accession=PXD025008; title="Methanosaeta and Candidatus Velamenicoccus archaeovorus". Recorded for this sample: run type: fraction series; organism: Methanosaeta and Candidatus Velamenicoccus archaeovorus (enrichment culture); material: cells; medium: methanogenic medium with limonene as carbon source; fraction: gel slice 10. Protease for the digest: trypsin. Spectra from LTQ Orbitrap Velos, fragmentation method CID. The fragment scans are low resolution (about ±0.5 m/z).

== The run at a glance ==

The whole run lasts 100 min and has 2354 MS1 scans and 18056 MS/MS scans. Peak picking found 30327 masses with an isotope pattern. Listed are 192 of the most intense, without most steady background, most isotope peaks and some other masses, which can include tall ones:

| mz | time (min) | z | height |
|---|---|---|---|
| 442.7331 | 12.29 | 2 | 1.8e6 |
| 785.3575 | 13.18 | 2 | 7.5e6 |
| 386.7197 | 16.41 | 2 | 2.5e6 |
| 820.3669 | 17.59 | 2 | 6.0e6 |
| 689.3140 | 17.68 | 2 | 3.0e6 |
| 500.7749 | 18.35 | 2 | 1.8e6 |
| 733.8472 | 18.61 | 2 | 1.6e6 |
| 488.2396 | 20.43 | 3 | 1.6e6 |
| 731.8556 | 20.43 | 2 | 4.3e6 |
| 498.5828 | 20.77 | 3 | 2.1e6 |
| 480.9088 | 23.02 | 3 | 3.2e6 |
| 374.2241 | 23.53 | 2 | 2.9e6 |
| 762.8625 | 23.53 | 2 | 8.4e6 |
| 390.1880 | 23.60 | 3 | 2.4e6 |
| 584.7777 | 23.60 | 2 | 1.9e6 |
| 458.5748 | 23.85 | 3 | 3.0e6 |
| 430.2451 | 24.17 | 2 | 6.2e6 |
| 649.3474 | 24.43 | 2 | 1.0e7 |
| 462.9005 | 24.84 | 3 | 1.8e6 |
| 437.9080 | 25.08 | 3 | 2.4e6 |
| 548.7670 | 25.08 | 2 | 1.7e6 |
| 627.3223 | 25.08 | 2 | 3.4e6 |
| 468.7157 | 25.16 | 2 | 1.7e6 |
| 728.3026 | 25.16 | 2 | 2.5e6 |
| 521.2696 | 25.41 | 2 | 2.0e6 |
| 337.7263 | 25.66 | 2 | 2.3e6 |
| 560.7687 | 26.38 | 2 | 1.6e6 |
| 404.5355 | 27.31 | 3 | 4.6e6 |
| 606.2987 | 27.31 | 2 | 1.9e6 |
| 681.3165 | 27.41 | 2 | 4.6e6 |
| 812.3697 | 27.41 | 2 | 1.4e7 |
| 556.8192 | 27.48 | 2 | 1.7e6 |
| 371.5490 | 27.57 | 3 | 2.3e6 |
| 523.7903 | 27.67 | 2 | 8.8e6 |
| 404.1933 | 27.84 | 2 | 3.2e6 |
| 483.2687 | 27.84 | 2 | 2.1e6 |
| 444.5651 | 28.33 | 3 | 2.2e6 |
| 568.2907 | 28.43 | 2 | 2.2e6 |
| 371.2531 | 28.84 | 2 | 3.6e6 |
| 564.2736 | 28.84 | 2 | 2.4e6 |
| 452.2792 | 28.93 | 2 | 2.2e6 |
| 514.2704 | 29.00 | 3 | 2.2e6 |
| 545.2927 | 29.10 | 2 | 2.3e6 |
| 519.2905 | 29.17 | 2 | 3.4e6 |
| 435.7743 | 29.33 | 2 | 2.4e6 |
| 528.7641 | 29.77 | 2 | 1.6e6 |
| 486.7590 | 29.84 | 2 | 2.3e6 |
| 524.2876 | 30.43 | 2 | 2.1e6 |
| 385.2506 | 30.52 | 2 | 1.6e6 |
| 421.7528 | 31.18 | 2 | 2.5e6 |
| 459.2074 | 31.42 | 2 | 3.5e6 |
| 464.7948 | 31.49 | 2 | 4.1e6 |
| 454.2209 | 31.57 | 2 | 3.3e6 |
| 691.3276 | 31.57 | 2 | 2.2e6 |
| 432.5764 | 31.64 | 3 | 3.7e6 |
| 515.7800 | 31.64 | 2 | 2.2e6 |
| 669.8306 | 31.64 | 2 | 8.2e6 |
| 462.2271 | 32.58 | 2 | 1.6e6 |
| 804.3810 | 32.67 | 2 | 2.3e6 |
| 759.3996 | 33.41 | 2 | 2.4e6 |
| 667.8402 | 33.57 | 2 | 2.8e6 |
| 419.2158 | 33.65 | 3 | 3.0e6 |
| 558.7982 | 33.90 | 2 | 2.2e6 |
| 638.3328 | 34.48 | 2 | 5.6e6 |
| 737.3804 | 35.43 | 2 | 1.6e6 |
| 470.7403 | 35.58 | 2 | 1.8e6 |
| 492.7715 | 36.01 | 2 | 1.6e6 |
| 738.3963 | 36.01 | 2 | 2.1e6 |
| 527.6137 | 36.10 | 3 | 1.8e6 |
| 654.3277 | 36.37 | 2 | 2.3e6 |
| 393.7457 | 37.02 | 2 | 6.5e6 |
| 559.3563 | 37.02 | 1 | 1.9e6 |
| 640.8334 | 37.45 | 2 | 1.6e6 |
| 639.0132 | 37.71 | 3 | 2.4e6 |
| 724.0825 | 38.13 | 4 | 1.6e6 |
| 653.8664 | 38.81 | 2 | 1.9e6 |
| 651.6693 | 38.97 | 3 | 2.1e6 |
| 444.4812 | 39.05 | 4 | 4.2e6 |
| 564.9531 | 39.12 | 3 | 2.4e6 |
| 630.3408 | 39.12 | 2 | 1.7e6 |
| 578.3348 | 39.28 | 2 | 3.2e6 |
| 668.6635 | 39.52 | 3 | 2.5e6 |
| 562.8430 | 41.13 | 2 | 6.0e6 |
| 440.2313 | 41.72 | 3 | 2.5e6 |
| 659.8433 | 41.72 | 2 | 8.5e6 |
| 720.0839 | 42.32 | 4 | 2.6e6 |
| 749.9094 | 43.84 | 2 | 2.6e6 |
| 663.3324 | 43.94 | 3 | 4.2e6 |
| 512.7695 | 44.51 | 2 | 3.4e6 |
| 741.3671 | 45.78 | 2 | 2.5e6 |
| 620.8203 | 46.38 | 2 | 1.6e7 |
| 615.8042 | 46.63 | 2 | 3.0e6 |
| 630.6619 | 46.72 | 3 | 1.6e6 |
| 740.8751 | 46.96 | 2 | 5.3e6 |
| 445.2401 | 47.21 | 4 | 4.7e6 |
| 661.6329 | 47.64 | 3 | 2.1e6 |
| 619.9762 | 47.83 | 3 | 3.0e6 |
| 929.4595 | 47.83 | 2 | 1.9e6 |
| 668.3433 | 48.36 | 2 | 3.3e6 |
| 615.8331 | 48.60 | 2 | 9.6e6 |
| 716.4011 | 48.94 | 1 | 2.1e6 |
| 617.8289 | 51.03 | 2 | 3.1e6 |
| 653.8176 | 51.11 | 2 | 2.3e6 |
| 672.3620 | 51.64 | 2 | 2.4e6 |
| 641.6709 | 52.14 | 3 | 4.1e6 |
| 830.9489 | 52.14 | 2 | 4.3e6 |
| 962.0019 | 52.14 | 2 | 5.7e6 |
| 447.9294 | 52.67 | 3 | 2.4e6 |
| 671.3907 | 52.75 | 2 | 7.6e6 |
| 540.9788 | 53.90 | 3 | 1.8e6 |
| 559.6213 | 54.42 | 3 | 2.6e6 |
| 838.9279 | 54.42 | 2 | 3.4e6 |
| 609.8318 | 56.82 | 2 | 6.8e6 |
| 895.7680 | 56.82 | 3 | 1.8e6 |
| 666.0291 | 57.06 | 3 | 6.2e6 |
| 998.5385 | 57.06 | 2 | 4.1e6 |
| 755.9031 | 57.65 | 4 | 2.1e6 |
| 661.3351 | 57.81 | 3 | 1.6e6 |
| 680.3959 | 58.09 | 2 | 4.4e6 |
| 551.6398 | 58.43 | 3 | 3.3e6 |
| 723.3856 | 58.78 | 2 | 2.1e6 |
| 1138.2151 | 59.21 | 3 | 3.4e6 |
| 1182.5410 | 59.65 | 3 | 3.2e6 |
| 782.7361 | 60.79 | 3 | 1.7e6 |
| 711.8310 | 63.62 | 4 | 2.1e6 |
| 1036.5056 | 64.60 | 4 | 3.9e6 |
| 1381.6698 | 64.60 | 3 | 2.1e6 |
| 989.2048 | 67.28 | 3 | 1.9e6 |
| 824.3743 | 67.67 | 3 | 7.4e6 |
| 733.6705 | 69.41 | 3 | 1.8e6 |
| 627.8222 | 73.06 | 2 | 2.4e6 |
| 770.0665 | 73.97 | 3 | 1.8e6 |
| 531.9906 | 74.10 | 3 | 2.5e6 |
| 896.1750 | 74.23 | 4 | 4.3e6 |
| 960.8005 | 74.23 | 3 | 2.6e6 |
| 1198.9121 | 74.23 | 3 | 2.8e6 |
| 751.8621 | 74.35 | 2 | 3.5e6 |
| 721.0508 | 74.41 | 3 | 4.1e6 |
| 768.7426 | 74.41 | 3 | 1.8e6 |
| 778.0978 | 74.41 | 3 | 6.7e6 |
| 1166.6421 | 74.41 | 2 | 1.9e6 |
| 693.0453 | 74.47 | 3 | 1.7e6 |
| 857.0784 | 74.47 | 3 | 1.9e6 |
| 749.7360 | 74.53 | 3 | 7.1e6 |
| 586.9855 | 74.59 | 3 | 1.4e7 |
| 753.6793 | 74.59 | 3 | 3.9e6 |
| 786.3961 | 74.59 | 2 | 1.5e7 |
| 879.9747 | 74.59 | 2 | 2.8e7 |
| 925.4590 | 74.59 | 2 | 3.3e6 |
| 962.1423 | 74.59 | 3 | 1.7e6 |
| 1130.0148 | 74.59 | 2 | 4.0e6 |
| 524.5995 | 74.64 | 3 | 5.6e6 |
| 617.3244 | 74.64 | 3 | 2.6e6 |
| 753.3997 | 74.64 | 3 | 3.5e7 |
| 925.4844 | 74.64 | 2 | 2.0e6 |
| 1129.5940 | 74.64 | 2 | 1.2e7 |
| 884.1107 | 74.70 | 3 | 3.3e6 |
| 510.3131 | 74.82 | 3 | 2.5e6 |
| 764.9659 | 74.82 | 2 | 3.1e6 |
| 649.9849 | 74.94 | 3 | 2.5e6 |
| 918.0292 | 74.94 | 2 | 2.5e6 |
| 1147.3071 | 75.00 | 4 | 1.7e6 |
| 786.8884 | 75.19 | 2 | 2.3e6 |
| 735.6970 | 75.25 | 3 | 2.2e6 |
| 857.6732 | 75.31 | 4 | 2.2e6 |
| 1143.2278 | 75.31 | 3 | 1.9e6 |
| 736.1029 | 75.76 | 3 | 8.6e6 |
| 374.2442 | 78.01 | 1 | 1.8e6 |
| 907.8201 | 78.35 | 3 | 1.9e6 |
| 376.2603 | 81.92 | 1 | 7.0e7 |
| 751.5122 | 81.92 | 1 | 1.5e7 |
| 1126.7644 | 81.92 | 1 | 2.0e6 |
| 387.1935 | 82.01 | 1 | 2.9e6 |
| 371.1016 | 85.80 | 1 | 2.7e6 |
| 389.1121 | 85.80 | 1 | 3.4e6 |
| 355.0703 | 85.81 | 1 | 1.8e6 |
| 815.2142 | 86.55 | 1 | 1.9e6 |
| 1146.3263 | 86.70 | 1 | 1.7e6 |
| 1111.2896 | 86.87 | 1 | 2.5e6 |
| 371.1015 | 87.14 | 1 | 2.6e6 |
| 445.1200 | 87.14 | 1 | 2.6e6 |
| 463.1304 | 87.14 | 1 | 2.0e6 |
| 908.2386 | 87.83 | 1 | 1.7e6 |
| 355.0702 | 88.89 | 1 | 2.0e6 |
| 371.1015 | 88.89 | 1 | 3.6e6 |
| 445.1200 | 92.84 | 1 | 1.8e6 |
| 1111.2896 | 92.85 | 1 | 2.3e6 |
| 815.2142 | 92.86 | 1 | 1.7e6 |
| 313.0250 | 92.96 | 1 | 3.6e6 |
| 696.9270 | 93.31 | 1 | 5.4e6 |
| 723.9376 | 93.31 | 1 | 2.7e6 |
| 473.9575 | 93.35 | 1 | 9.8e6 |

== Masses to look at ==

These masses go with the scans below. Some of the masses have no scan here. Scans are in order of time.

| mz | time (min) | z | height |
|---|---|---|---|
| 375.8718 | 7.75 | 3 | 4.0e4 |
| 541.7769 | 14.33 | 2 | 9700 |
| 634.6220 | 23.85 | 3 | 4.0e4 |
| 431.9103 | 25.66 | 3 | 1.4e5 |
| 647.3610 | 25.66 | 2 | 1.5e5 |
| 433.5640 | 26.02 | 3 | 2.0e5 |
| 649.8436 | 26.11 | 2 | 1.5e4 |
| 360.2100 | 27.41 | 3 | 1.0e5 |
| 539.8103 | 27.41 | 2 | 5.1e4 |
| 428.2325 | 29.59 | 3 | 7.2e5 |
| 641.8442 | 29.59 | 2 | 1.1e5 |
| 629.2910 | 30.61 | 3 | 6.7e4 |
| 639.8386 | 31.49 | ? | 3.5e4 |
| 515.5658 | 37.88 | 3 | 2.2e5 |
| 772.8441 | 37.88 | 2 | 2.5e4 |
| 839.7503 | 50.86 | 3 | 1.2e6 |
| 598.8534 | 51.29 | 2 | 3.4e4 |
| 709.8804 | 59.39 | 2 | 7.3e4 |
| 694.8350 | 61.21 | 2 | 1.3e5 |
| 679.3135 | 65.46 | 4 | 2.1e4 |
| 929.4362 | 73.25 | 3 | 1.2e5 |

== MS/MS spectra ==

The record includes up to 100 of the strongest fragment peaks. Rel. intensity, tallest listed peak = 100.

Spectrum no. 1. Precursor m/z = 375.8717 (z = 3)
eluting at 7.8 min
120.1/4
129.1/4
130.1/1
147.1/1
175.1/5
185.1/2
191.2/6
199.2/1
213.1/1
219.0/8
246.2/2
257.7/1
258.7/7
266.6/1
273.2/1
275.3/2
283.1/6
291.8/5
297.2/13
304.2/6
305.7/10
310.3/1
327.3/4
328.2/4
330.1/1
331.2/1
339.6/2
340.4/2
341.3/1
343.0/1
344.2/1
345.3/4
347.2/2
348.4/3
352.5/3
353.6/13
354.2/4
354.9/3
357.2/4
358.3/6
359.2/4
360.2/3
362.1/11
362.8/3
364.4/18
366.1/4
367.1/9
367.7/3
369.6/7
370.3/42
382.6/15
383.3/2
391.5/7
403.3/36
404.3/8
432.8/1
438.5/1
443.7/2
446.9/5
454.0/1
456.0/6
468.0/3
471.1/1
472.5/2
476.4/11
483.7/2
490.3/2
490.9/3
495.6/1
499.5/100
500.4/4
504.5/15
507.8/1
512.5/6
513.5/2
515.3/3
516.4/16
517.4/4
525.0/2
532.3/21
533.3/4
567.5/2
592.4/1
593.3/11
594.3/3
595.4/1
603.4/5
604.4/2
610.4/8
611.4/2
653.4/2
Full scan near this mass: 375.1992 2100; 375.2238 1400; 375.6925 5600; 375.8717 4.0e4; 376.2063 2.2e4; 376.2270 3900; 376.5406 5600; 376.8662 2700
Proposed peptide: KSEQHIVER (0.99)
Ions assigned:
- y1, 175.1
- y2, 304.2
- y3, 403.3
- y4, 516.4
- y8^2, 499.5
- b3, 345.3
- b5, 610.4
- b5^2, 305.7
- b6^2, 362.1
- b8^2, 476.4
- b5-17, 593.3
- precursor-18^3, 370.3
- y3 iso1, 404.3
- y4 iso1, 517.4
- b5-17 iso1, 594.3
- b5 iso1, 611.4

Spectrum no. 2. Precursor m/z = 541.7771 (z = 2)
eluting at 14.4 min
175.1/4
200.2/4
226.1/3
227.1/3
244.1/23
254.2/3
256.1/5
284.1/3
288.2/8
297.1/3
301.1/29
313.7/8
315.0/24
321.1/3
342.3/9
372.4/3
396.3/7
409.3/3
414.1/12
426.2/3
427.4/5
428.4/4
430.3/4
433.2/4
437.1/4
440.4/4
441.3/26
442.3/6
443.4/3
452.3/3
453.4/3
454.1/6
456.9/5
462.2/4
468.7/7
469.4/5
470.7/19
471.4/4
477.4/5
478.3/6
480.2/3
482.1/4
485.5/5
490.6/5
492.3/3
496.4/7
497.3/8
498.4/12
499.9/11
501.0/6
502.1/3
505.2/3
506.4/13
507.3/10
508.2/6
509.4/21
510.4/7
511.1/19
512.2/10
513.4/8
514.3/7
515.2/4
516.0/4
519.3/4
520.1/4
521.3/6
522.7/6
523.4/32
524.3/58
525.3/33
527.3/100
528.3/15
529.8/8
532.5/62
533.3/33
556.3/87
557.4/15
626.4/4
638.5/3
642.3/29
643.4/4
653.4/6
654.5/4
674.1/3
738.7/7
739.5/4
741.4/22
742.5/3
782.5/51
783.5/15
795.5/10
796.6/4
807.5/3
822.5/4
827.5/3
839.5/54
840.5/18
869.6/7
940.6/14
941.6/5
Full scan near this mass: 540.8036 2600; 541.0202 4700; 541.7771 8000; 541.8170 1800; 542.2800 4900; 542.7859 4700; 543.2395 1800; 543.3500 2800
Proposed peptide: AAAKVDPEGPQ (0.99)
Ions assigned:
- y2, 244.1
- y3, 301.1
- y4, 430.3
- y5, 527.3
- y6, 642.3
- y7, 741.4
- y8, 869.6
- y9, 940.6
- y10^2, 506.4
- b4, 342.3
- b5, 441.3
- b6, 556.3
- b7, 653.4
- b8, 782.5
- b9, 839.5
- y2-17, 227.1
- y3-17, 284.1
- b9-17, 822.5
- precursor-18^2, 532.5
- b5 iso1, 442.3
- y5 iso1, 528.3
- b6 iso1, 557.4
- y6 iso1, 643.4
- y7 iso1, 742.5
- b8 iso1, 783.5
- b9 iso1, 840.5
- y9 iso1, 941.6

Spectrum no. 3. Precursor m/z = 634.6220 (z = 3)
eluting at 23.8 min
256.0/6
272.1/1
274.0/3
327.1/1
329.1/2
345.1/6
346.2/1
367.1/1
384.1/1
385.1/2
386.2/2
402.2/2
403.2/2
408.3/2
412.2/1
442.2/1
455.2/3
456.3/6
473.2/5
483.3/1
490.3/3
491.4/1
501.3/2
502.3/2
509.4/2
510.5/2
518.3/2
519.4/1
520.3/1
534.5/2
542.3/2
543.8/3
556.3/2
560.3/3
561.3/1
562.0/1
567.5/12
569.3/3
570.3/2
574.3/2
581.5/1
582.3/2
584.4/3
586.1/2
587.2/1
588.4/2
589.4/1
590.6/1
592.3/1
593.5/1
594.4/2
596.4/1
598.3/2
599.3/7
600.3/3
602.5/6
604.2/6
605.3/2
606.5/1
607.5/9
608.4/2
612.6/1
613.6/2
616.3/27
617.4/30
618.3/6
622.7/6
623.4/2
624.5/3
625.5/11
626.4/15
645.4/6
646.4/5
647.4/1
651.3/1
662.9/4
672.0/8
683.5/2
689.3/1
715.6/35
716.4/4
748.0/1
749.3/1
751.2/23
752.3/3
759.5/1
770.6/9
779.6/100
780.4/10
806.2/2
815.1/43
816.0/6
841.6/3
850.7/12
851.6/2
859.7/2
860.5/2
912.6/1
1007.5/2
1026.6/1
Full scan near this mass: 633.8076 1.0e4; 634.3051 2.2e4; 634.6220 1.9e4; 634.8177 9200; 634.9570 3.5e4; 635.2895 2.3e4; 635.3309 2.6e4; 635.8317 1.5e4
Proposed peptide: DSAAGASEPVGHADTEM[Oxidation]IK (0.98)
Ions assigned:
- y11^2, 607.5
- y12^2, 672.0
- y13^2, 715.6
- y14^2, 751.2
- y15^2, 779.6
- y16^2, 815.1
- y17^2, 850.7
- b3, 274.0
- b4, 345.1
- b6, 473.2
- b7, 560.3
- y4-18, 518.3
- y15-18^2, 770.6
- b3-18, 256.0
- b6-18, 455.2
- y17^3 or b13-17^2, 567.5
- b7 iso1, 561.3

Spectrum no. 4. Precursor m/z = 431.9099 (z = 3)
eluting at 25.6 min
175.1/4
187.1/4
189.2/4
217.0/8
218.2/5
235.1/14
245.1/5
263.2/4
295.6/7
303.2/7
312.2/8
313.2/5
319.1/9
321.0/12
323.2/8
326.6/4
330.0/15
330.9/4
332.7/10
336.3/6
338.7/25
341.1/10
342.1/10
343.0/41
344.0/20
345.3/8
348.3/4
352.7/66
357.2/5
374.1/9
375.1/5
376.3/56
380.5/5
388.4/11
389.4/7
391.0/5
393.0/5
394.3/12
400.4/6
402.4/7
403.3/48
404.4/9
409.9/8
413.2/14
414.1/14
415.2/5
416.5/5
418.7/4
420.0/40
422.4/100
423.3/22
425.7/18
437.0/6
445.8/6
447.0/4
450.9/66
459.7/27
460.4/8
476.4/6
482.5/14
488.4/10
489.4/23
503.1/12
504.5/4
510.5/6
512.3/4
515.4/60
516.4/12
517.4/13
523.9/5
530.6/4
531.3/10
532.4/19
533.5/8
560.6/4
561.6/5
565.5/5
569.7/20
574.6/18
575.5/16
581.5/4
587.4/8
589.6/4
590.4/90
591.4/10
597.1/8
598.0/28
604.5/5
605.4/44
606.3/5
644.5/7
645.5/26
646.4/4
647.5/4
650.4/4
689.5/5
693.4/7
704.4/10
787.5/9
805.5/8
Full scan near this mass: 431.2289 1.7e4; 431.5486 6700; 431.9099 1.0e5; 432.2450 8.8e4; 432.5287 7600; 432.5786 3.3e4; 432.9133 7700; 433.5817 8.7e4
Proposed peptide: HPIQEVTLGATK (0.99)
Ions assigned:
- y3, 319.1
- y4, 376.3
- y5, 489.4
- y6, 590.4
- y7, 689.5
- y7^2, 345.3
- b2, 235.1
- b3, 348.3
- b4, 476.4
- b5, 605.4
- b6, 704.4
- b6^2, 352.7
- b7, 805.5
- b7^2, 403.3
- b8^2, 459.7
- b9^2, 488.4
- b11^2, 574.6
- b8-18^2, 450.9
- y6 iso1, 591.4
- b5 iso1, 606.3

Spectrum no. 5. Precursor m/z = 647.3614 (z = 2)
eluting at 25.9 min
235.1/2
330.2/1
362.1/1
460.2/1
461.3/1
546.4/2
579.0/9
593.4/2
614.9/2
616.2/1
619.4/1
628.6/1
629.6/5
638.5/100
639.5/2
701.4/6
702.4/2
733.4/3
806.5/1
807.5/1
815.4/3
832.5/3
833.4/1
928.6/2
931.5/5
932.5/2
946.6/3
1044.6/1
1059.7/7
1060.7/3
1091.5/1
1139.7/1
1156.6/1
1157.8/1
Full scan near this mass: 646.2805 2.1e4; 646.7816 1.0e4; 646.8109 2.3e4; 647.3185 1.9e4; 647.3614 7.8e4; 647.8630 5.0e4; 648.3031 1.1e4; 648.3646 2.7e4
Proposed peptide: HPIQEVTLGATK (0.90)
Ions assigned:
- y9, 946.6
- y10, 1059.7
- y11^2, 579.0
- b2, 235.1
- precursor-18^2, 638.5
- y10 iso1, 1060.7

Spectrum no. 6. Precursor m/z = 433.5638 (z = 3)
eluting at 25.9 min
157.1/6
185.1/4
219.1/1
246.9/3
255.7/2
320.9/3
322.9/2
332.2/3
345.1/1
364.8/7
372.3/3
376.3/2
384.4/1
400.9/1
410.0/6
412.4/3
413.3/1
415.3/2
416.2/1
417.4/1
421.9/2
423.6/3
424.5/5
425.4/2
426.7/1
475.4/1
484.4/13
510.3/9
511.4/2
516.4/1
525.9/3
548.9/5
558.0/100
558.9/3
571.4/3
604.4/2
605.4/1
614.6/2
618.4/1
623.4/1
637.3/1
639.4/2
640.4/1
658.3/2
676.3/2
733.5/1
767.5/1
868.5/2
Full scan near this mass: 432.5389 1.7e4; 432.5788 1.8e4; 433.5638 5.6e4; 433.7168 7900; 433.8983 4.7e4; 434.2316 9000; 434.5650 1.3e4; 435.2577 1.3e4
Proposed peptide: AIM[Oxidation]VTGSLPEHK (0.99)
Ions assigned:
- y4, 510.3
- y4^2, 255.7
- y9^2, 484.4
- y10^2, 558.0
- y10^3, 372.3
- y11^3, 410.0
- b2, 185.1
- b3, 332.2
- b7, 676.3
- y10-18^2, 548.9
- a2, 157.1
- y4 iso1, 511.4

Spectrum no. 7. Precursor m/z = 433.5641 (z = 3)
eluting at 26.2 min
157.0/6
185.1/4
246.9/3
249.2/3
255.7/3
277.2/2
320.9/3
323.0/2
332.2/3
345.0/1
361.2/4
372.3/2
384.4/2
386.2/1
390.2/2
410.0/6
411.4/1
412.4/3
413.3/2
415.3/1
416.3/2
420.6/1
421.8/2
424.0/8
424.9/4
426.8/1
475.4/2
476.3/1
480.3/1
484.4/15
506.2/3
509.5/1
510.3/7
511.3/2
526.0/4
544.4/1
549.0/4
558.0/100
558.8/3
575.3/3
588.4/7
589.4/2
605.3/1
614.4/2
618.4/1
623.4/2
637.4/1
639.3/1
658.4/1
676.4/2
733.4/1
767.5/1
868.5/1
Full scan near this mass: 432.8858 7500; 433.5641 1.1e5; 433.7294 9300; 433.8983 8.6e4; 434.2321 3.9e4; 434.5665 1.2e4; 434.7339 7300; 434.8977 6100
The same precursor as scan 6 and at about the same time. The peaks in common include that scan's b2, b3, b7, y4, y4^2, y9^2 and y10^2.
Proposed peptide: AIM[Oxidation]VTGSLPEHK (0.99)
Ions assigned:
- y4, 510.3
- y4^2, 255.7
- y5, 623.4
- y7, 767.5
- y9^2, 484.4
- y10^2, 558.0
- b2, 185.1
- b3, 332.2
- b6, 589.4
- b7, 676.4
- y4 iso1, 511.3

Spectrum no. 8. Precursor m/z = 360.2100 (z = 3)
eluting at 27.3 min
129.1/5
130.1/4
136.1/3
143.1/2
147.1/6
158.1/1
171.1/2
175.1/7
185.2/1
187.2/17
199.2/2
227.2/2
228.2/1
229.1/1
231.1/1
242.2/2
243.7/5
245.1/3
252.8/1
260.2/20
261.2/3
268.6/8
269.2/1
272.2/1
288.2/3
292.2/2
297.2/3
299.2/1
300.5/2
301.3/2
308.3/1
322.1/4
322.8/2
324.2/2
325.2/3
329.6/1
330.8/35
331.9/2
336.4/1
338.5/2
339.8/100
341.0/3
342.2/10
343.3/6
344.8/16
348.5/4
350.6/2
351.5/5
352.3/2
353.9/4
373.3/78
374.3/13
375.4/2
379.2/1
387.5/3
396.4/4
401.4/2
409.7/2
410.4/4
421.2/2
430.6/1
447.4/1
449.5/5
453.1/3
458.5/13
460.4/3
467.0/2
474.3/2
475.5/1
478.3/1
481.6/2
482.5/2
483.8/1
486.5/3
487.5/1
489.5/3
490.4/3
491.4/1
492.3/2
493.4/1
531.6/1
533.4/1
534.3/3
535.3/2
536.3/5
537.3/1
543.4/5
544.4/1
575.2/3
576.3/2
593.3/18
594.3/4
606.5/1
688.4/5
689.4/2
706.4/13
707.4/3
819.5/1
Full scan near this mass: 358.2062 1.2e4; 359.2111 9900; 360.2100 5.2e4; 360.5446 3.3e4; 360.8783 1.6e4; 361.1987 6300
Proposed peptide: YKEDGIILK (0.99)
Ions assigned:
- y1, 147.1
- y2, 260.2
- y3, 373.3
- y3^2, 187.2
- y4, 486.5
- y4^2, 243.7
- y5, 543.4
- y8^2, 458.5
- b2, 292.2
- b4, 536.3
- b5, 593.3
- b5^2, 297.2
- b6, 706.4
- y1-18, 129.1
- y2-18, 242.2
- b5-18, 575.2
- b6-18, 688.4
- b6-18^2, 344.8
- y3 iso1, 374.3
- y4 iso1, 487.5
- b4 iso1, 537.3
- y5 iso1, 544.4
- b5 iso1, 594.3
- b6-18 iso1, 689.4
- b6 iso1, 707.4

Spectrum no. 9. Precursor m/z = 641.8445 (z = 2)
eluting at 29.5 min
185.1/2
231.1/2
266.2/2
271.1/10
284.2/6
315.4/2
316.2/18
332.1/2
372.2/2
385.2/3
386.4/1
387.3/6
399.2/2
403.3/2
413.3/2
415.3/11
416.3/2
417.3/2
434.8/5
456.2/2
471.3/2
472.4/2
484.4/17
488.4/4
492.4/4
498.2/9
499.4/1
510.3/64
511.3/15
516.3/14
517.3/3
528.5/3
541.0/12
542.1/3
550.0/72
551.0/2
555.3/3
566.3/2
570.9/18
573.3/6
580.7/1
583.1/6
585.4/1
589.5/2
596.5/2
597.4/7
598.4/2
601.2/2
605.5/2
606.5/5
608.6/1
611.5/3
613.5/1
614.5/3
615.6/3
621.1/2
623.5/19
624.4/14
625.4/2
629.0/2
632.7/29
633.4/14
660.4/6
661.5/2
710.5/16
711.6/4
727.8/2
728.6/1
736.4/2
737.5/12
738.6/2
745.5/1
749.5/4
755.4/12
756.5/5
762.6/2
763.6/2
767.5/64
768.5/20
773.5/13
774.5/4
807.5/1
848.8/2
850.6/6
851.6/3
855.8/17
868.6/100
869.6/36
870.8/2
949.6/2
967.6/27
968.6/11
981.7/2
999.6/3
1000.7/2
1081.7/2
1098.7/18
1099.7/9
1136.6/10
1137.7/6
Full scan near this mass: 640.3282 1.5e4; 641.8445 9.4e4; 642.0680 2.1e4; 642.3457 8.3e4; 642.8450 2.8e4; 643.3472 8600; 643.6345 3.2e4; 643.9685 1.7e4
Relative to scan 6, the neutral mass is about 16.00 Da lighter. Shared peaks include scan 6's y4 and y9^2. Shifted by that mass, divided by the ion's charge: that scan's b3 to 316.2, b7 to 660.4, y10^2 to 550.0.
Proposed peptide: AIMVTGSLPEHK (0.99)
Ions assigned:
- y2, 284.2
- y4, 510.3
- y5, 623.5
- y6, 710.5
- y7, 767.5
- y8, 868.6
- y8^2, 434.8
- y9, 967.6
- y9^2, 484.4
- y10, 1098.7
- y10^2, 550.0
- b3, 316.2
- b4, 415.3
- b5, 516.3
- b6, 573.3
- b7, 660.4
- b8, 773.5
- b10, 999.6
- b11, 1136.6
- y4-18, 492.4
- y5-18, 605.5
- y7-18, 749.5
- y8-18, 850.6
- y10-18^2, 541.0
- b5-18, 498.2
- b6-18, 555.3
- b8-18, 755.4
- b10-18, 981.7
- a4, 387.3
- a5, 488.4
- precursor-18^2, 632.7
- b4 iso1, 416.3
- b5-18 iso1, 499.4
- y4 iso1, 511.3
- b5 iso1, 517.3
- b7 iso1, 661.5
- y6 iso1, 711.6
- b8-18 iso1, 756.5
- y7 iso1, 768.5
- b8 iso1, 774.5
- y8-18 iso1, 851.6
- y8 iso1, 869.6
- y9 iso1, 968.6
- b10 iso1, 1000.7
- y10 iso1, 1099.7
- b11 iso1, 1137.7

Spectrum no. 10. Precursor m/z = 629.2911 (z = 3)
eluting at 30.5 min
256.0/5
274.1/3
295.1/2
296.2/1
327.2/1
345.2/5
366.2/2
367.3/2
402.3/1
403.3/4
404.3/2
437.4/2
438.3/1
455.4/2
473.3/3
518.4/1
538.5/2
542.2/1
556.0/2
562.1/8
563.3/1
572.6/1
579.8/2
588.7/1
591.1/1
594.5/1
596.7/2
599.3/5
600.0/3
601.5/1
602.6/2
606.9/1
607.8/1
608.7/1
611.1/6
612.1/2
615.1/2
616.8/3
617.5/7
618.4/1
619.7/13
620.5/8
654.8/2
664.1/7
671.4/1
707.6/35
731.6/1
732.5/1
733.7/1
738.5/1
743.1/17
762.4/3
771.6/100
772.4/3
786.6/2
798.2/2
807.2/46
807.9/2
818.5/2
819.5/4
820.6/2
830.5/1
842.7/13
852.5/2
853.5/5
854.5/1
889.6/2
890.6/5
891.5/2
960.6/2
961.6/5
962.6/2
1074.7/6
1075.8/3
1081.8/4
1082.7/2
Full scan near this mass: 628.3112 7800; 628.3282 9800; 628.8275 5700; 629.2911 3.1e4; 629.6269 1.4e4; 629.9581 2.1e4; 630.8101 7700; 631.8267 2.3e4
Relative to scan 3, this peptide measures about 15.99 Da lighter. Shared peaks include that scan's b3, b4 and b6. Moved by the same mass, divided by the ion's charge: that scan's y11^2 to 599.3, y12^2 to 664.1, y13^2 to 707.6, y14^2 to 743.1, y15^2 to 771.6.
Proposed peptide: DSAAGASEPVGHADTEMIK (0.99)
Ions assigned:
- y11^2, 599.3
- y12^2, 664.1
- y13^2, 707.6
- y14^2, 743.1
- y15^2, 771.6
- y16^2, 807.2
- y17^2, 842.7
- y17^3, 562.1
- b3, 274.1
- b4, 345.2
- b6, 473.3
- b3-18, 256.0

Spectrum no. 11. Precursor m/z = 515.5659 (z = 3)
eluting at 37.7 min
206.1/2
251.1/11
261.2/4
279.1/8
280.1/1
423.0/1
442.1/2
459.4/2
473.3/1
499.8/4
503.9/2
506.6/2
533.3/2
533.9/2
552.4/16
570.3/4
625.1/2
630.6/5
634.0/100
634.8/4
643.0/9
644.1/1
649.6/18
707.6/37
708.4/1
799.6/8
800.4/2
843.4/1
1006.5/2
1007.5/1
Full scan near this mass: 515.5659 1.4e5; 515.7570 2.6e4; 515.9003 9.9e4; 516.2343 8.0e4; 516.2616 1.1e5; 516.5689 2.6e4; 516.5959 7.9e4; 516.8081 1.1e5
Proposed peptide: MFYGEYAHGIDNK (0.99)
Ions assigned:
- y10^2, 552.4
- y11^2, 634.0
- y12^2, 707.6
- b2, 279.1
- b3, 442.1
- b11^2, 643.0
- a2, 251.1

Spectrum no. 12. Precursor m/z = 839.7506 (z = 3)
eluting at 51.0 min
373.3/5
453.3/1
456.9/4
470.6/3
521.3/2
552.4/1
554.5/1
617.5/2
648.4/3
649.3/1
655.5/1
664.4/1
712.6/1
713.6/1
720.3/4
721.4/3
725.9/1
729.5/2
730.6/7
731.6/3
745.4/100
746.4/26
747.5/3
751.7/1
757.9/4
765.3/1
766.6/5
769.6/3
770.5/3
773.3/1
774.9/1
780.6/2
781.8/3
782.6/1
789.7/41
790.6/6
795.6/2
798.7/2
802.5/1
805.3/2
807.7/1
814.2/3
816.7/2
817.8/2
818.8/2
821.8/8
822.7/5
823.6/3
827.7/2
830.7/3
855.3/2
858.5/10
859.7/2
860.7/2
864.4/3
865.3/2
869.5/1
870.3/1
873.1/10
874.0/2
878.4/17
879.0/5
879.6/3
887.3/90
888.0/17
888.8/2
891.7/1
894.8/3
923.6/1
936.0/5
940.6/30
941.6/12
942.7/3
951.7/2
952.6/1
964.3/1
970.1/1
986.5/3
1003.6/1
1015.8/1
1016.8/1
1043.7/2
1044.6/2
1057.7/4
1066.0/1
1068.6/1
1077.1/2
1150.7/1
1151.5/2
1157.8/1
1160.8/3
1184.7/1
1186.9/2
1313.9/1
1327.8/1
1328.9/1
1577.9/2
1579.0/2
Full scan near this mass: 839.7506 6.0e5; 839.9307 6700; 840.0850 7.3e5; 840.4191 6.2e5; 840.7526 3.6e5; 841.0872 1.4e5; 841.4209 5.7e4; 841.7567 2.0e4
Proposed peptide: none found

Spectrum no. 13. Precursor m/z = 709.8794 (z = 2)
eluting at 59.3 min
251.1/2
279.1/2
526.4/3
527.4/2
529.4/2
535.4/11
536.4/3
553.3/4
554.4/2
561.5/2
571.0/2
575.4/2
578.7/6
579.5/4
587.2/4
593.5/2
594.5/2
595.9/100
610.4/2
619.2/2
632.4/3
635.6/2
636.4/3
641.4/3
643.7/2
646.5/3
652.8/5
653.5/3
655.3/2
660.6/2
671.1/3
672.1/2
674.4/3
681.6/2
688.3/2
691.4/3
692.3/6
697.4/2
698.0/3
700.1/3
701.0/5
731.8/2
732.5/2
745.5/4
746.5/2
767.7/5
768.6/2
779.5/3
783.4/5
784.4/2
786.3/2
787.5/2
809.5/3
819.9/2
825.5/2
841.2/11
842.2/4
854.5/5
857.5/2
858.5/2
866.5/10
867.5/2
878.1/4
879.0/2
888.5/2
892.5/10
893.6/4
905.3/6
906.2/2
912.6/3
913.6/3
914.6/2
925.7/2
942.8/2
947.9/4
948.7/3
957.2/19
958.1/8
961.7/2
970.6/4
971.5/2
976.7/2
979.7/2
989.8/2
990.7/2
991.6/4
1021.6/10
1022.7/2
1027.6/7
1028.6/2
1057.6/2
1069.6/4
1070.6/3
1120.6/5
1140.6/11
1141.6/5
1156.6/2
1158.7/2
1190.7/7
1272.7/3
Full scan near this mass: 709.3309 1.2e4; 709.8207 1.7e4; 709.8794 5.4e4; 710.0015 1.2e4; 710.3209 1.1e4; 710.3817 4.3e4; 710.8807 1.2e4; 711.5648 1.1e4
Proposed peptide: VAGAVEFLDDAALK (0.80)
Ions assigned:
- y6, 632.4
- y7, 745.5
- y8, 892.5
- y9, 1021.6
- y10, 1120.6
- y11^2, 595.9
- b7, 674.4
- b8, 787.5
- b13, 1272.7
- y7 iso1, 746.5
- y8 iso1, 893.6
- y9 iso1, 1022.7

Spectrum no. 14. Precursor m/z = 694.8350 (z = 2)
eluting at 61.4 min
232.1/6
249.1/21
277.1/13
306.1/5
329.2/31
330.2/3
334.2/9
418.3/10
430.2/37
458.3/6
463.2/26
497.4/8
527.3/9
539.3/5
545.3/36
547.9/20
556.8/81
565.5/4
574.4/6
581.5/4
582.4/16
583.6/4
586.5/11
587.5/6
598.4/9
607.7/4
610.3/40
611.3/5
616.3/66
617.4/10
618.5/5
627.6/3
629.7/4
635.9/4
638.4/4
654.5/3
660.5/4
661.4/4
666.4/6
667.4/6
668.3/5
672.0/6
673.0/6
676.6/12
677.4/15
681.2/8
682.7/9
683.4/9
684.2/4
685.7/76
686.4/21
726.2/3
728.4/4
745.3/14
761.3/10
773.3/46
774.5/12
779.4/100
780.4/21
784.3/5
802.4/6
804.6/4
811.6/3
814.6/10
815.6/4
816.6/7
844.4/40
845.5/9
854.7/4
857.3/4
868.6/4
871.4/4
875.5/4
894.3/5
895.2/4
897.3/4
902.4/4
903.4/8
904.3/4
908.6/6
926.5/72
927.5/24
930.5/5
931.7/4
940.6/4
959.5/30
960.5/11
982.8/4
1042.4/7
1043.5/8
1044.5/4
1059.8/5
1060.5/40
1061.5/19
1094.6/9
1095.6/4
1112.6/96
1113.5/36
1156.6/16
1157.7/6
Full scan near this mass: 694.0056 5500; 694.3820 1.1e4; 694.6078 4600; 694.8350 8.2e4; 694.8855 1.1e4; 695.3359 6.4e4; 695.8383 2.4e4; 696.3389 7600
Proposed peptide: YIWFYADTPGR (0.99)
Ions assigned:
- y2, 232.1
- y3, 329.2
- y4, 430.2
- y5, 545.3
- y6, 616.3
- y7, 779.4
- y8, 926.5
- y9, 1112.6
- y9^2, 556.8
- b2, 277.1
- b3, 463.2
- b4, 610.3
- b5, 773.3
- b6, 844.4
- b7, 959.5
- b8, 1060.5
- y5-18, 527.3
- y6-18, 598.4
- y7-18, 761.3
- y9-18, 1094.6
- y9-18^2, 547.9
- b8-18, 1042.4
- a2, 249.1
- a4, 582.4
- precursor-18^2, 685.7
- b4 iso1, 611.3
- y6 iso1, 617.4
- y7 iso1, 780.4
- b6 iso1, 845.5
- y8 iso1, 927.5
- b7 iso1, 960.5
- b8 iso1, 1061.5
- y9 iso1, 1113.5

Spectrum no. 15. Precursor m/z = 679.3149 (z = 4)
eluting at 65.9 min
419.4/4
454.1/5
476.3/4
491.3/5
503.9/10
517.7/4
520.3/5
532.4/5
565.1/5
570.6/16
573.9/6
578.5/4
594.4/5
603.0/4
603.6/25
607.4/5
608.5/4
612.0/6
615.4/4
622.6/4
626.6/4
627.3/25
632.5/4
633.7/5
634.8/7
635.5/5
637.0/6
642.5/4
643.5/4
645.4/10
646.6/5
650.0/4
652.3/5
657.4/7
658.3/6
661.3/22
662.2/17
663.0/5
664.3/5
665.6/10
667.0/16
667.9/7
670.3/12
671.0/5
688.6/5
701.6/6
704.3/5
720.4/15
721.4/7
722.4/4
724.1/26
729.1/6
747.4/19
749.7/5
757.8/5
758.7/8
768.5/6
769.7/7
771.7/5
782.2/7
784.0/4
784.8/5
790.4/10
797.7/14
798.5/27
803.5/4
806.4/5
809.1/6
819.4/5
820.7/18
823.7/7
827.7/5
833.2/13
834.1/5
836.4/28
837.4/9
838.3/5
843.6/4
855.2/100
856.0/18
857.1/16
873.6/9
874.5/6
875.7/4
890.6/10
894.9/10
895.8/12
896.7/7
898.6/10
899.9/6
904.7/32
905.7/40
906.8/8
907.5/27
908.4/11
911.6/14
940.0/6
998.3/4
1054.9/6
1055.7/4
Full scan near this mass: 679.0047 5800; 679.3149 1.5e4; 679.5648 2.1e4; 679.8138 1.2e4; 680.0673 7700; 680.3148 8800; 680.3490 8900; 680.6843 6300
Proposed peptide: HQMTFFNKPPFAFDVADNMEEAK (0.99)
Ions assigned:
- y4, 476.3
- y5, 607.4
- y7, 836.4
- y8, 907.5
- y9^2, 503.9
- y12^2, 670.3
- b5, 645.4
- b12^2, 724.1
- b13^2, 797.7
- b14^2, 855.2
- b14^3, 570.6
- b17^3, 665.6
- b15^3 or y16^3, 603.6
- b5-18 or b16^3, 627.3
- b15^2 or y16^2, 904.7
- b5 iso1, 646.6
- y7 iso1, 837.4
- y8 iso1, 908.4

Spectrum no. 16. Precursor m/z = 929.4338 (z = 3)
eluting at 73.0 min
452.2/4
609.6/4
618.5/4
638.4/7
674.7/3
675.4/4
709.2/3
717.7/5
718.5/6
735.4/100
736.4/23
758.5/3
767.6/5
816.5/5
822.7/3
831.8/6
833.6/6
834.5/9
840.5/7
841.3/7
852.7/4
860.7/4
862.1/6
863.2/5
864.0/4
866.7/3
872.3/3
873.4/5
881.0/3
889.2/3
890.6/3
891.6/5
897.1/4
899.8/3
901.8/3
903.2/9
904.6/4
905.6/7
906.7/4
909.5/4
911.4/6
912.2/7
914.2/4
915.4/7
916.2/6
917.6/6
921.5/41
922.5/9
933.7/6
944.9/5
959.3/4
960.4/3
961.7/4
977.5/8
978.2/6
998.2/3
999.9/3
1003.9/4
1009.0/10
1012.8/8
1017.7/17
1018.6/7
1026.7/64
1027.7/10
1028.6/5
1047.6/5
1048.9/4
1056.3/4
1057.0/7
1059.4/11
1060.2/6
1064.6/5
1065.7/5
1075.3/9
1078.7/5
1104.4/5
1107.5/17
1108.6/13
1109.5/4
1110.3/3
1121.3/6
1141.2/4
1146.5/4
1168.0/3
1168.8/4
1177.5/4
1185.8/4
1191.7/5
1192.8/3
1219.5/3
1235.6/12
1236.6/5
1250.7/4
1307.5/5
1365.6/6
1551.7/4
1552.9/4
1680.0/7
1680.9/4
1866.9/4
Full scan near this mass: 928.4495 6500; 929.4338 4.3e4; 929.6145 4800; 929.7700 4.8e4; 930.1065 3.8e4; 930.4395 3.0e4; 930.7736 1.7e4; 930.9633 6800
Proposed peptide: LGVYNQGTGSSGPFSVQWWPGENYR (0.99)
Ions assigned:
- y3, 452.2
- y5, 638.4
- y6, 735.4
- y7, 921.5
- y8, 1107.5
- y9, 1235.6
- y14^2, 862.1
- y15^2, 905.6
- y21^2, 1177.5
- b6, 675.4
- b9, 890.6
- b11, 1064.6
- b17, 1680.0
- b17^2, 840.5
- b19^2, 1026.7
- b20^2, 1075.3
- b9-17, 873.4
- b19-18^2, 1017.7
- y6 iso1, 736.4
- y7 iso1, 922.5
- y8 iso1, 1108.6
- y9 iso1, 1236.6
- b17 iso1, 1680.9

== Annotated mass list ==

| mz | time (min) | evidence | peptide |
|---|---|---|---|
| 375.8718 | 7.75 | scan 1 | KSEQHIVER |
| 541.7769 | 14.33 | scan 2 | AAAKVDPEGPQ |
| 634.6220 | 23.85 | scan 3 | DSAAGASEPVGHADTEM[Oxidation]IK |
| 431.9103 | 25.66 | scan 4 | HPIQEVTLGATK |
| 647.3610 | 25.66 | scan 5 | HPIQEVTLGATK |
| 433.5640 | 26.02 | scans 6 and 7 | AIM[Oxidation]VTGSLPEHK |
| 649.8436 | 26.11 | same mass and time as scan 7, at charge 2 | AIM[Oxidation]VTGSLPEHK |
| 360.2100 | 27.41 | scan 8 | YKEDGIILK |
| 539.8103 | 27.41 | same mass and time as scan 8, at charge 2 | YKEDGIILK |
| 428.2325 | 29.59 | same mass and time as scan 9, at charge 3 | AIMVTGSLPEHK |
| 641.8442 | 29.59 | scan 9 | AIMVTGSLPEHK |
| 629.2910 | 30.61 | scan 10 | DSAAGASEPVGHADTEMIK |
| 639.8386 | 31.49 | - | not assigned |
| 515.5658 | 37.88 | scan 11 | MFYGEYAHGIDNK |
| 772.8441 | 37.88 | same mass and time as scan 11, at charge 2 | MFYGEYAHGIDNK |
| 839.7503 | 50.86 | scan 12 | not assigned |
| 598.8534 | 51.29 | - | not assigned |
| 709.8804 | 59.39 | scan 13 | VAGAVEFLDDAALK (uncertain) |
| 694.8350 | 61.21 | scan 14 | YIWFYADTPGR |
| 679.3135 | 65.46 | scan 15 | HQMTFFNKPPFAFDVADNMEEAK |
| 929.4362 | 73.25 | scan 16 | LGVYNQGTGSSGPFSVQWWPGENYR |